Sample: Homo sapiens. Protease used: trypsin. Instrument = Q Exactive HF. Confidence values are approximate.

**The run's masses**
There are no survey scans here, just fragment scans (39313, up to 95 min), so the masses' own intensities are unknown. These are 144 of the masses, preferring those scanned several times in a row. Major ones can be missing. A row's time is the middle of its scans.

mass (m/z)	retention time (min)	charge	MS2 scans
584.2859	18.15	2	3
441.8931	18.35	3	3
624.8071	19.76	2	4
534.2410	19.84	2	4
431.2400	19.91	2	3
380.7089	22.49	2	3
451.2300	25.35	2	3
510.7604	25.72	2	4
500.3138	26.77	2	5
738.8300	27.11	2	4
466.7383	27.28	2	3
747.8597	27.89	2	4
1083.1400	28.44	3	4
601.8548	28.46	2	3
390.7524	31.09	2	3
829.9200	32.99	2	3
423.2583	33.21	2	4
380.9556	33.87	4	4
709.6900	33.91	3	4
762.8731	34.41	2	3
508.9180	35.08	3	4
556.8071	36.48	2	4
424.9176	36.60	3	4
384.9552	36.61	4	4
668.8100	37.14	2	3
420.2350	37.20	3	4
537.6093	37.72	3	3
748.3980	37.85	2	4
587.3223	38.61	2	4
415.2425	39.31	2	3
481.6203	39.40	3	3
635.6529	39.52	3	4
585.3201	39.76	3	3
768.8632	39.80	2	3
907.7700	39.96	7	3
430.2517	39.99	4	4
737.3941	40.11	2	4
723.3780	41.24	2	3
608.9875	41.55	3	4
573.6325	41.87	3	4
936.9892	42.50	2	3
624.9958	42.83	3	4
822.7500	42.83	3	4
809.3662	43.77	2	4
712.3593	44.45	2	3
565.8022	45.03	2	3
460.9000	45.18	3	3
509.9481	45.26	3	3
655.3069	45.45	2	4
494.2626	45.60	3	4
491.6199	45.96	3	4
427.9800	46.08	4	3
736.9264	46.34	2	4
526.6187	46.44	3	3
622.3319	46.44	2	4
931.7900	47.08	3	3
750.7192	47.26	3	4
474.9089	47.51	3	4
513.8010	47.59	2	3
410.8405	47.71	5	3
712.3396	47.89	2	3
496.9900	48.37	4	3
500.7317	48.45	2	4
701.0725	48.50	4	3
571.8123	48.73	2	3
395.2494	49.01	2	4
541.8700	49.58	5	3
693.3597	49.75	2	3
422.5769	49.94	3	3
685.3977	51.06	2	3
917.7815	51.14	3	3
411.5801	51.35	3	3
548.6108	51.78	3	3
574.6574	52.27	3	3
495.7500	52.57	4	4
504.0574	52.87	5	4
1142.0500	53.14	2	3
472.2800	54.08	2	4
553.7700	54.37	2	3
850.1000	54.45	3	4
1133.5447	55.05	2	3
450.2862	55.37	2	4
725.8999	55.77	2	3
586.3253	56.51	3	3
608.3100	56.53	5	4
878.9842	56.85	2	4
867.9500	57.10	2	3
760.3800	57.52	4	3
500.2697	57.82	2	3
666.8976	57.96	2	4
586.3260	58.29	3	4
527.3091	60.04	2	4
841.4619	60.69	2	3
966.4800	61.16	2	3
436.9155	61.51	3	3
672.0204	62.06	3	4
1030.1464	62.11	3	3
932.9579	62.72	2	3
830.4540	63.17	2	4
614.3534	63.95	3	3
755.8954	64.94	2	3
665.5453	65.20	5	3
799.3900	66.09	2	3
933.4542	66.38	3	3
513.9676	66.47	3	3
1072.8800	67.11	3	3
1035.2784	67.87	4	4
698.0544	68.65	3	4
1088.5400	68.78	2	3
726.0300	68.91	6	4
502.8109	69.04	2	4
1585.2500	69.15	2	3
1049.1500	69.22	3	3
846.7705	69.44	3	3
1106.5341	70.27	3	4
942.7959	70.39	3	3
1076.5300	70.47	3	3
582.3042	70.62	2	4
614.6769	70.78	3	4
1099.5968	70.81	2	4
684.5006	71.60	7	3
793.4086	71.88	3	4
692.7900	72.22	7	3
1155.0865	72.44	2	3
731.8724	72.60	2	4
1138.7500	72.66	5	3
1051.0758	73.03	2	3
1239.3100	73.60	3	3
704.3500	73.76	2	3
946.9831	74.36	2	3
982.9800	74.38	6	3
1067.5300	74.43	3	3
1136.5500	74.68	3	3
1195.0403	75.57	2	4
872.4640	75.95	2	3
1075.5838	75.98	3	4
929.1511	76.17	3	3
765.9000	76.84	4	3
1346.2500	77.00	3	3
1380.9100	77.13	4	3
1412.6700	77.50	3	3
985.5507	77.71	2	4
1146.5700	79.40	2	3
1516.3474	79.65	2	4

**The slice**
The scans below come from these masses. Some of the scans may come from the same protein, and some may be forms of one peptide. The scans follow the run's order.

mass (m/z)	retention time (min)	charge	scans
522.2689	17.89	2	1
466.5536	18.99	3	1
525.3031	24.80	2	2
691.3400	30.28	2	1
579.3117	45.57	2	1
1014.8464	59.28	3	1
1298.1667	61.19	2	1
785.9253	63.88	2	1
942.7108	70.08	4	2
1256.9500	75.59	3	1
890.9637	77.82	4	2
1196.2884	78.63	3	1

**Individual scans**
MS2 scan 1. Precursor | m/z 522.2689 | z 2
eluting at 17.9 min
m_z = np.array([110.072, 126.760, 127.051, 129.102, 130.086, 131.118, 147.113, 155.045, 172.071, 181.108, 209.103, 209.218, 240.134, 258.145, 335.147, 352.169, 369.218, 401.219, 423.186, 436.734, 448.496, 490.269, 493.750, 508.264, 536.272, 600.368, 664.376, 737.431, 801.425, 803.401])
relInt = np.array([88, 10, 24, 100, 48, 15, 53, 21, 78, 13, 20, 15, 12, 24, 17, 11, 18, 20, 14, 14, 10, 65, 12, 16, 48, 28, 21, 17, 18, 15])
Assignment: GNAHKIM(+15.99)EK (prob. 99%)
Source protein: Succinyl-CoA:3-ketoacid coenzyme A transferase 1, mitochondrial (OXCT1, P55809)
Labelled peaks: [(147.113, "y(1)"), (423.186, "y(3)"), (536.272, "y(4)"), (664.376, "y(5)"), (801.425, "y(6)"), (401.219, "y(6)++"), (436.734, "y(7)++"), (493.750, "y(8)++"), (172.071, "b(2)"), (508.264, "b(5)"), (129.102, "y(1)-H2O"), (130.086, "y(1)-NH3"), (258.145, "y(2)-H2O"), (600.368, "y(5)-CH4SO"), (737.431, "y(6)-CH4SO"), (369.218, "y(6)-CH4SO++"), (155.045, "b(2)-NH3"), (490.269, "p-CH4SO++"), (181.108, "int. AH-CO"), (209.103, "int. AH"), (110.072, "H immonium")]

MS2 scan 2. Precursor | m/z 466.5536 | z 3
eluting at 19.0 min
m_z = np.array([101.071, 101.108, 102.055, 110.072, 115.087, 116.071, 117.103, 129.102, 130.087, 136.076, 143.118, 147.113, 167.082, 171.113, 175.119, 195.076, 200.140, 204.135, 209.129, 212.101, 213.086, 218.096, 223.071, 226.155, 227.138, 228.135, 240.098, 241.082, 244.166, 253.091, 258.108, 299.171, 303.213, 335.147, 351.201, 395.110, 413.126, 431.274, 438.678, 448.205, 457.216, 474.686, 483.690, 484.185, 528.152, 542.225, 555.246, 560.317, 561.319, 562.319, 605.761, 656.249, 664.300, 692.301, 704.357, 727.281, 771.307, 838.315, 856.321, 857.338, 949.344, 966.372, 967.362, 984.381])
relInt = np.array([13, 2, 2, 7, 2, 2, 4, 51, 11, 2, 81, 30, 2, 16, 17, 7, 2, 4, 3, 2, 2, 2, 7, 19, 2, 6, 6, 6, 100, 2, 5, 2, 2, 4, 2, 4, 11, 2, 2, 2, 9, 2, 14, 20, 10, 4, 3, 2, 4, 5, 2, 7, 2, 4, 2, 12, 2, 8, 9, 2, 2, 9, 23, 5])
Assignment: AVQEAKDHC(+57.02)DPK (prob. 90%)
Source protein: Alanine aminotransferase 2 (GPT2, Q8TD30)
Labelled peaks: [(147.113, "y(1)"), (244.166, "y(2)"), (771.307, "y(6)"), (171.113, "b(2)"), (299.171, "b(3)"), (129.102, "y(1)-H2O"), (130.087, "y(1)-NH3"), (226.155, "y(2)-H2O"), (227.138, "y(2)-NH3"), (605.761, "y(10)-NH3++"), (143.118, "a(2)"), (200.140, "int. AK"), (213.086, "int. DP"), (228.135, "int. VQ"), (240.098, "int. QE-H2O"), (253.091, "int. DH"), (258.108, "int. QE"), (413.126, "int. DHC(+57.02)"), (528.152, "int. DHC(+57.02)D"), (101.071, "Q immonium"), (101.108, "K immonium"), (102.055, "E immonium"), (110.072, "H immonium")]

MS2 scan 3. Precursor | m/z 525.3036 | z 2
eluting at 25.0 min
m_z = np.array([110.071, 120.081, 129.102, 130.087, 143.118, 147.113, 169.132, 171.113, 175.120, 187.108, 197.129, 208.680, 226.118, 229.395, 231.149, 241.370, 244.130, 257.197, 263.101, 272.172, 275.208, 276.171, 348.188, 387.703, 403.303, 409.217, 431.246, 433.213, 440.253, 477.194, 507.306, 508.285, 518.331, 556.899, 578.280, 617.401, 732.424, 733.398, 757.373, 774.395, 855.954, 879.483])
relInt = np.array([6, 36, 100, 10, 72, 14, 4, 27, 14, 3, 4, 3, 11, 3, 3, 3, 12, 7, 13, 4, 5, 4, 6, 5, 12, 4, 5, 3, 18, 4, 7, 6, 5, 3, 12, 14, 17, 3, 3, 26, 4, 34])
Assignment: AVFDVDKKK (prob. 99%)
Source protein: Succinyl-CoA:3-ketoacid coenzyme A transferase 1, mitochondrial (OXCT1, P55809)
Labelled peaks: [(147.113, "y(1)"), (275.208, "y(2)"), (403.303, "y(3)"), (518.331, "y(4)"), (617.401, "y(5)"), (732.424, "y(6)"), (879.483, "y(7)"), (440.253, "y(7)++"), (171.113, "b(2)"), (433.213, "b(4)"), (129.102, "y(1)-H2O"), (130.087, "y(1)-NH3"), (257.197, "y(2)-H2O"), (431.246, "y(7)-H2O++"), (143.118, "a(2)"), (244.130, "int. DK"), (263.101, "int. FD"), (120.081, "F immonium")]

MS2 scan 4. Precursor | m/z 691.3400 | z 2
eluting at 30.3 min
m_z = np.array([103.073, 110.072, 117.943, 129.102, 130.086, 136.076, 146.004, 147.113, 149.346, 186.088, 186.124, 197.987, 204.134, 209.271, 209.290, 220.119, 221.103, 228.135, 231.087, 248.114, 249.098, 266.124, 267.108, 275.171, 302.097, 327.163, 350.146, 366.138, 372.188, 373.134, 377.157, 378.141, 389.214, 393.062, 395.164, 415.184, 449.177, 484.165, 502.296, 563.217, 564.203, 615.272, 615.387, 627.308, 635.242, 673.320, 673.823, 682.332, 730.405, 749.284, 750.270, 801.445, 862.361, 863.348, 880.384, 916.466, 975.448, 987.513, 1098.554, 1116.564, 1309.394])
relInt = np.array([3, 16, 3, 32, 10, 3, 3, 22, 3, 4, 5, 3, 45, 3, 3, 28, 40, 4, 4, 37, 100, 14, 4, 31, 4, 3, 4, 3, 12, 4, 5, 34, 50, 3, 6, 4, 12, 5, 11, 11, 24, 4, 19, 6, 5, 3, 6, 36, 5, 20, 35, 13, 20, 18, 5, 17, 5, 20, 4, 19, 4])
Assignment: QHEADADLINAGK (prob. 99%)
Source protein: Succinyl-CoA:3-ketoacid coenzyme A transferase 1, mitochondrial (OXCT1, P55809)
Labelled peaks: [(147.113, "y(1)"), (204.134, "y(2)"), (275.171, "y(3)"), (389.214, "y(4)"), (502.296, "y(5)"), (615.387, "y(6)"), (730.405, "y(7)"), (801.445, "y(8)"), (916.466, "y(9)"), (987.513, "y(10)"), (1116.564, "y(11)"), (627.308, "y(12)++"), (266.124, "b(2)"), (395.164, "b(3)"), (880.384, "b(8)"), (129.102, "y(1)-H2O"), (130.086, "y(1)-NH3"), (186.124, "y(2)-H2O"), (372.188, "y(4)-NH3"), (1098.554, "y(11)-H2O"), (248.114, "b(2)-H2O"), (249.098, "b(2)-NH3"), (377.157, "b(3)-H2O"), (378.141, "b(3)-NH3"), (449.177, "b(4)-NH3"), (563.217, "b(5)-H2O"), (564.203, "b(5)-NH3"), (635.242, "b(6)-NH3"), (749.284, "b(7)-H2O"), (750.270, "b(7)-NH3"), (862.361, "b(8)-H2O"), (863.348, "b(8)-NH3"), (975.448, "b(9)-H2O"), (682.332, "p-H2O++"), (186.088, "int. NA"), (228.135, "int. IN"), (267.108, "int. HE"), (302.097, "int. DAD"), (373.134, "int. ADAD"), (415.184, "int. DADL"), (110.072, "H immonium")]

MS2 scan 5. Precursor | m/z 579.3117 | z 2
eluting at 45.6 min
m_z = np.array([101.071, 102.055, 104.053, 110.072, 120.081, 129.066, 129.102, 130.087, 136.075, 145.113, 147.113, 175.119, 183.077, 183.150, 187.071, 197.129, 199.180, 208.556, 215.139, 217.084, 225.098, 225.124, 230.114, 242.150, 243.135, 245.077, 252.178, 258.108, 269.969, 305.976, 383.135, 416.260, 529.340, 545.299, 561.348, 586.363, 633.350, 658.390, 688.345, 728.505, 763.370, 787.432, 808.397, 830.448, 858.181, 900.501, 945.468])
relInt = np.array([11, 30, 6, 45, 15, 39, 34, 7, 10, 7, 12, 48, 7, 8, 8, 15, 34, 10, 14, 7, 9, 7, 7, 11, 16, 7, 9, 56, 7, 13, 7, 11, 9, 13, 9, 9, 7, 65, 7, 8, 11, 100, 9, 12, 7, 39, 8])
Assignment: AGEIELELQR (prob. 99%)
Source protein: Alanine aminotransferase 2 (GPT2, Q8TD30)
Labelled peaks: [(175.119, "y(1)"), (416.260, "y(3)"), (545.299, "y(4)"), (658.390, "y(5)"), (787.432, "y(6)"), (900.501, "y(7)"), (129.066, "b(2)"), (258.108, "b(3)"), (101.071, "a(2)"), (230.114, "a(3)"), (187.071, "int. GE"), (215.139, "int. EI-CO"), (225.124, "int. EI-H2O"), (242.150, "int. LQ"), (243.135, "int. EI"), (102.055, "E immonium")]

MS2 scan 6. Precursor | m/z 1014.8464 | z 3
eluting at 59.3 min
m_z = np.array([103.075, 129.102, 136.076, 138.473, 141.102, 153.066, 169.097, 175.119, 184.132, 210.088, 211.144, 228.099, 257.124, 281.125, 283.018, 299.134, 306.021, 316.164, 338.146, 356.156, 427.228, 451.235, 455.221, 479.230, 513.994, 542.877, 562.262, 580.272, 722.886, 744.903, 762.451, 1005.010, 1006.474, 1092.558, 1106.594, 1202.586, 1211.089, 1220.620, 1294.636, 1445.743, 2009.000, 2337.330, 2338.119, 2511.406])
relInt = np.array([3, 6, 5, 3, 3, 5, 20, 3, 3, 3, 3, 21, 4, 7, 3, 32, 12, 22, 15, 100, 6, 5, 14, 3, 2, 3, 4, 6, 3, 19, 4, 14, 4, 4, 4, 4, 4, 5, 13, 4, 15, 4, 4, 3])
Assignment: (+42.01)-AGGAGVPAFYTPTGYGTLVQEGGSPIKYNK (prob. 40%) or another sequence or form (prob. 60%)
Source protein: Succinyl-CoA:3-ketoacid coenzyme A transferase 1, mitochondrial (OXCT1, P55809), if the peptide is right
Labelled peaks: [(762.451, "y(6)"), (1092.558, "y(10)"), (1220.620, "y(11)"), (2009.000, "y(19)"), (1005.010, "y(19)++"), (1294.636, "y(24)++"), (228.099, "b(3)"), (299.134, "b(4)"), (356.156, "b(5)"), (455.221, "b(6)"), (129.102, "y(1)-H2O"), (1202.586, "y(11)-H2O"), (153.066, "b(2)-H2O"), (210.088, "b(3)-H2O"), (281.125, "b(4)-H2O"), (338.146, "b(5)-H2O"), (427.228, "a(6)"), (141.102, "int. PA-CO"), (169.097, "int. PA"), (211.144, "int. PI"), (316.164, "int. PAF"), (580.272, "int. PAFYT"), (136.076, "Y immonium")]

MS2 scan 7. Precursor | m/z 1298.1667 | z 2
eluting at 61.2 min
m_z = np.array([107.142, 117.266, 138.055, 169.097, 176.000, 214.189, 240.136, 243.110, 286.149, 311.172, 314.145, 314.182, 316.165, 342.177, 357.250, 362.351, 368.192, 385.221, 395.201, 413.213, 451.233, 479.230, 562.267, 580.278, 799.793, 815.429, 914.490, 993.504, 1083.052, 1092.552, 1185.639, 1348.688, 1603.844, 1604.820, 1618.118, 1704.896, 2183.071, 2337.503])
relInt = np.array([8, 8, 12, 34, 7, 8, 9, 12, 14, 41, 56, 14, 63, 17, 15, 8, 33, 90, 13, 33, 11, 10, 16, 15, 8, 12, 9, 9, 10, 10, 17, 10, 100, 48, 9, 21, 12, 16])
Assignment: AGGAGVPAFYTPTGYGTLVQEGGSPIK (prob. 90%)
Source protein: Succinyl-CoA:3-ketoacid coenzyme A transferase 1, mitochondrial (OXCT1, P55809)
Labelled peaks: [(357.250, "y(3)"), (815.429, "y(8)"), (914.490, "y(9)"), (1185.639, "y(12)"), (1348.688, "y(13)"), (1603.844, "y(16)"), (1704.896, "y(17)"), (2183.071, "y(21)"), (314.145, "b(5)"), (413.213, "b(6)"), (1083.052, "y(21)-H2O++"), (395.201, "b(6)-H2O"), (286.149, "a(5)"), (385.221, "a(6)"), (243.110, "int. GGAG"), (316.165, "int. PAF"), (479.230, "int. PAFY"), (580.278, "int. PAFYT")]

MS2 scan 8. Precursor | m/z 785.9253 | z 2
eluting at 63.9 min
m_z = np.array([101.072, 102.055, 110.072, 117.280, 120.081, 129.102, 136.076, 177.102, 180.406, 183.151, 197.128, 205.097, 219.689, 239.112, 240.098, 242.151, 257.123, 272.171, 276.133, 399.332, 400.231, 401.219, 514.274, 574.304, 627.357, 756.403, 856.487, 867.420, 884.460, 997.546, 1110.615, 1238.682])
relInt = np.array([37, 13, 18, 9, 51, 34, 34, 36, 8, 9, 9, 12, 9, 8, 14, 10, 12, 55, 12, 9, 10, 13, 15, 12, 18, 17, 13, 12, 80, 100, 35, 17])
Assignment: GFQQLLQELNQPR (prob. 90%)
Source protein: Plasma serine protease inhibitor (SERPINA5, P05154)
Labelled peaks: [(272.171, "y(2)"), (400.231, "y(3)"), (514.274, "y(4)"), (627.357, "y(5)"), (756.403, "y(6)"), (884.460, "y(7)"), (997.546, "y(8)"), (1110.615, "y(9)"), (1238.682, "y(10)"), (205.097, "b(2)"), (574.304, "b(5)"), (867.420, "y(7)-NH3"), (177.102, "a(2)"), (242.151, "int. QL"), (257.123, "int. QQ"), (276.133, "int. FQ"), (101.072, "Q immonium"), (102.055, "E immonium"), (120.081, "F immonium")]

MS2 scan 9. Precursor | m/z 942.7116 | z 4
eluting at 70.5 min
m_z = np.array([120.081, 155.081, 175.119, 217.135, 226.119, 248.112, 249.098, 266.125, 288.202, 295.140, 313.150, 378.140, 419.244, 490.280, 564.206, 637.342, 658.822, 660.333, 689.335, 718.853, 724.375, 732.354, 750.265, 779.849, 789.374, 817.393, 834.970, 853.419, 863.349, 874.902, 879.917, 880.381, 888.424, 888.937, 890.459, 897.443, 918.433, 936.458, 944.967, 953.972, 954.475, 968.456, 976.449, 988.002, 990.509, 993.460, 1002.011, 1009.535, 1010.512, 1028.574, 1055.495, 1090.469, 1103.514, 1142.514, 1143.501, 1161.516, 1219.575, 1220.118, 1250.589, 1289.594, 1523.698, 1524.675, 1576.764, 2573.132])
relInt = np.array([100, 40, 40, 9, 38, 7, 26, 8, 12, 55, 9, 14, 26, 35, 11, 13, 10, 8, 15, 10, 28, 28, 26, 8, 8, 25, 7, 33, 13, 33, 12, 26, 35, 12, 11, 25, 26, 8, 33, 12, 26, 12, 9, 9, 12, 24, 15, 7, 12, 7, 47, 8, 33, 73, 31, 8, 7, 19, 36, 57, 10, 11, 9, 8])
Assignment: QHEADADLINAGKETVTILPGASFFSSDESFAMIR (prob. 99%)
Source protein: Succinyl-CoA:3-ketoacid coenzyme A transferase 1, mitochondrial (OXCT1, P55809)
Labelled peaks: [(175.119, "y(1)"), (288.202, "y(2)"), (419.244, "y(3)"), (490.280, "y(4)"), (637.342, "y(5)"), (724.375, "y(6)"), (853.419, "y(7)"), (968.456, "y(8)"), (1055.495, "y(9)"), (1142.514, "y(10)"), (1289.594, "y(11)"), (1523.698, "y(13)"), (874.902, "y(16)++"), (988.002, "y(18)++"), (266.125, "b(2)"), (880.381, "b(8)"), (993.460, "b(9)"), (897.443, "b(17)++"), (953.972, "b(18)++"), (1010.512, "b(19)++"), (248.112, "b(2)-H2O"), (249.098, "b(2)-NH3"), (378.140, "b(3)-NH3"), (564.206, "b(5)-NH3"), (750.265, "b(7)-NH3"), (863.349, "b(8)-NH3"), (976.449, "b(9)-NH3"), (1090.469, "b(10)-NH3"), (1161.516, "b(11)-NH3"), (888.424, "b(17)-H2O++"), (888.937, "b(17)-NH3++"), (944.967, "b(18)-H2O++"), (1002.011, "b(19)-NH3++"), (155.081, "int. PG"), (226.119, "int. PGA"), (313.150, "int. PGAS"), (120.081, "F immonium"), (954.475, "b(18)++ isotope")]

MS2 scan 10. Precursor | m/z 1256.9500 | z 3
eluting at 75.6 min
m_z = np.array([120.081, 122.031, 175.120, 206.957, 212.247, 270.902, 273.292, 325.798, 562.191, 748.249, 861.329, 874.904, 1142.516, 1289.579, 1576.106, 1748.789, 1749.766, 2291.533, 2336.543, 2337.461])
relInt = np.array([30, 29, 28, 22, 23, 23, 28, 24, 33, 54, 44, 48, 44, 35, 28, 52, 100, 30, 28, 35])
Assignment: QHEADADLINAGKETVTILPGASFFSSDESFAMIR with an M+1 precursor (prob. 55%) or QHEADADLIN(+0.98)AGKETVTILPGASFFSSDESFAMIR (prob. 5%) or another sequence or form (prob. 40%)
The 1 Da shift has two readings: isotope or deamidation.
Source protein: Succinyl-CoA:3-ketoacid coenzyme A transferase 1, mitochondrial (OXCT1, P55809), if the peptide is right
Labelled peaks (best match): [(175.120, "y(1)"), (1142.516, "y(10)"), (1289.579, "y(11)"), (1748.789, "y(16)"), (874.904, "y(16)++"), (120.081, "F immonium")]

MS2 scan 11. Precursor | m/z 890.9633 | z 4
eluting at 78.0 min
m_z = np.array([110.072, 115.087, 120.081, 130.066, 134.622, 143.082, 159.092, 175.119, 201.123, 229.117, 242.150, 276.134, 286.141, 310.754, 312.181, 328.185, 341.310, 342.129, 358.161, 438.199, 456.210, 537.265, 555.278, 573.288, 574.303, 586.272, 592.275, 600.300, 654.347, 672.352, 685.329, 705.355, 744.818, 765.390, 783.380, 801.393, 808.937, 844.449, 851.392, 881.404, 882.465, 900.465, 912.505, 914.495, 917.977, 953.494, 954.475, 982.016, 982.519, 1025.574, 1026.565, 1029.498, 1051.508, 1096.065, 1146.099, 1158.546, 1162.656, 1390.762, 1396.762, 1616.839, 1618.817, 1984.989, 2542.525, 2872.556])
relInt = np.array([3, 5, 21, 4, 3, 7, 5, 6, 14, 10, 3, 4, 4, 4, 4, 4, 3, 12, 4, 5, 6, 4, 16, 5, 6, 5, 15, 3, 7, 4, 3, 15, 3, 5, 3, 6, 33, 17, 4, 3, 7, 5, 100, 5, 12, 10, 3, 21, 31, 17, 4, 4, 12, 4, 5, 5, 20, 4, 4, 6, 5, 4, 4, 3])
Assignment: AAETTVVEVEEIVDIGAFAPEDIHIPQIYVHR (prob. 99%)
Source protein: Succinyl-CoA:3-ketoacid coenzyme A transferase 1, mitochondrial (OXCT1, P55809)
Labelled peaks: [(175.119, "y(1)"), (312.181, "y(2)"), (574.303, "y(4)"), (912.505, "y(7)"), (1025.574, "y(8)"), (1162.656, "y(9)"), (1390.762, "y(11)"), (1616.839, "y(13)"), (808.937, "y(13)++"), (844.449, "y(14)++"), (917.977, "y(15)++"), (953.494, "y(16)++"), (982.016, "y(17)++"), (1096.065, "y(19)++"), (143.082, "b(2)"), (573.288, "b(6)"), (672.352, "b(7)"), (801.393, "b(8)"), (900.465, "b(9)"), (1029.498, "b(10)"), (1158.546, "b(11)"), (456.210, "b(5)-H2O"), (555.278, "b(6)-H2O"), (654.347, "b(7)-H2O"), (783.380, "b(8)-H2O"), (882.465, "b(9)-H2O"), (115.087, "a(2)"), (201.123, "int. TV"), (229.117, "int. VE"), (242.150, "int. QI"), (276.134, "int. GAF"), (286.141, "int. DIG"), (328.185, "int. VVE"), (342.129, "int. PED"), (358.161, "int. EVE"), (592.275, "int. PEDIH"), (705.355, "int. PEDIHI"), (110.072, "H immonium"), (120.081, "F immonium"), (982.519, "y(17)++ isotope")]

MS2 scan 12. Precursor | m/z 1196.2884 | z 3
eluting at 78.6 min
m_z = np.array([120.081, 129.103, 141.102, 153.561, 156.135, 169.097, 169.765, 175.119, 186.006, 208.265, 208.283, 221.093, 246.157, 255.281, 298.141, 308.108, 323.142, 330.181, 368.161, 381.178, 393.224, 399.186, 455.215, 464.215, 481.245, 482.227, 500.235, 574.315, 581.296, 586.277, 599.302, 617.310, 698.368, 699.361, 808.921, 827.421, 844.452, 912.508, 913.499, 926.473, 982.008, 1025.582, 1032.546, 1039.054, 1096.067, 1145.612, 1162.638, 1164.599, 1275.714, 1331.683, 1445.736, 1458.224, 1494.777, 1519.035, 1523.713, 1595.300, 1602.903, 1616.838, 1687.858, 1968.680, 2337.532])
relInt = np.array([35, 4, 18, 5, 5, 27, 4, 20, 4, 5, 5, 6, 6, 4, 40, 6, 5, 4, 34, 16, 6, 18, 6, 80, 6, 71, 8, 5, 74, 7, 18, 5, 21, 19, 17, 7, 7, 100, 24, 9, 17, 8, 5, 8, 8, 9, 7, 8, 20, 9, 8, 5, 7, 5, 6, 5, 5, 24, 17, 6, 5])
Compared with scan 11, the neutral mass is about 26.02 Da heavier. Recurring here: scan 11's y(7), y(8), y(9), y(13), y(13)++, y(14)++, y(17)++ and y(19)++. Moved by the same mass: scan 11's b(2) to 169.097, b(6) to 599.302, b(7) to 698.368, b(8) to 827.421, b(9) to 926.473.
Assignment: (+26.02)-AAETTVVEVEEIVDIGAFAPEDIHIPQIYVHR (prob. 90%)
Source protein: Succinyl-CoA:3-ketoacid coenzyme A transferase 1, mitochondrial (OXCT1, P55809)
Labelled peaks: [(175.119, "y(1)"), (574.315, "y(4)"), (912.508, "y(7)"), (1025.582, "y(8)"), (1162.638, "y(9)"), (1275.714, "y(10)"), (1616.838, "y(13)"), (808.921, "y(13)++"), (1687.858, "y(14)"), (844.452, "y(14)++"), (982.008, "y(17)++"), (1096.067, "y(19)++"), (1145.612, "y(20)++"), (1494.777, "y(26)++"), (169.097, "b(2)"), (298.141, "b(3)"), (399.186, "b(4)"), (500.235, "b(5)"), (599.302, "b(6)"), (698.368, "b(7)"), (827.421, "b(8)"), (926.473, "b(9)"), (381.178, "b(4)-H2O"), (482.227, "b(5)-H2O"), (581.296, "b(6)-H2O"), (141.102, "a(2)"), (455.215, "int. PEDI"), (120.081, "F immonium")]

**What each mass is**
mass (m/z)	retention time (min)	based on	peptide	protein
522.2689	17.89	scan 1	GNAHKIM(+15.99)EK	OXCT1
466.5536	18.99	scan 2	AVQEAKDHC(+57.02)DPK	GPT2
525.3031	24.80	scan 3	AVFDVDKKK	OXCT1
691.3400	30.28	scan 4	QHEADADLINAGK	OXCT1
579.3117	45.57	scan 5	AGEIELELQR	GPT2
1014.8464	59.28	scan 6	(+42.01)-AGGAGVPAFYTPTGYGTLVQEGGSPIKYNK (only a guess)	OXCT1, if the peptide is right
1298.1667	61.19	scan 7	AGGAGVPAFYTPTGYGTLVQEGGSPIK	OXCT1
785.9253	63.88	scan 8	GFQQLLQELNQPR	SERPINA5
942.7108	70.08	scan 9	QHEADADLINAGKETVTILPGASFFSSDESFAMIR	OXCT1
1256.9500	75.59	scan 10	QHEADADLINAGKETVTILPGASFFSSDESFAMIR with an M+1 precursor (uncertain)	OXCT1, if the peptide is right
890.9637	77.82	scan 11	AAETTVVEVEEIVDIGAFAPEDIHIPQIYVHR	OXCT1
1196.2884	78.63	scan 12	(+26.02)-AAETTVVEVEEIVDIGAFAPEDIHIPQIYVHR	OXCT1

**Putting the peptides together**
- Scans 1, 3, 4, 7, 9, 11 and 12: 6 peptides of Succinyl-CoA:3-ketoacid coenzyme A transferase 1, mitochondrial (OXCT1, P55809). These scans cover residues 147-173, 237-268, 356-390, 447-455 and 474-482 of its 520 residues. Scans 6 and 10 may belong here too.
- Scans 2 and 5: 2 peptides of Alanine aminotransferase 2 (GPT2, Q8TD30). These scans cover residues 72-81 and 251-262 of its 523 residues.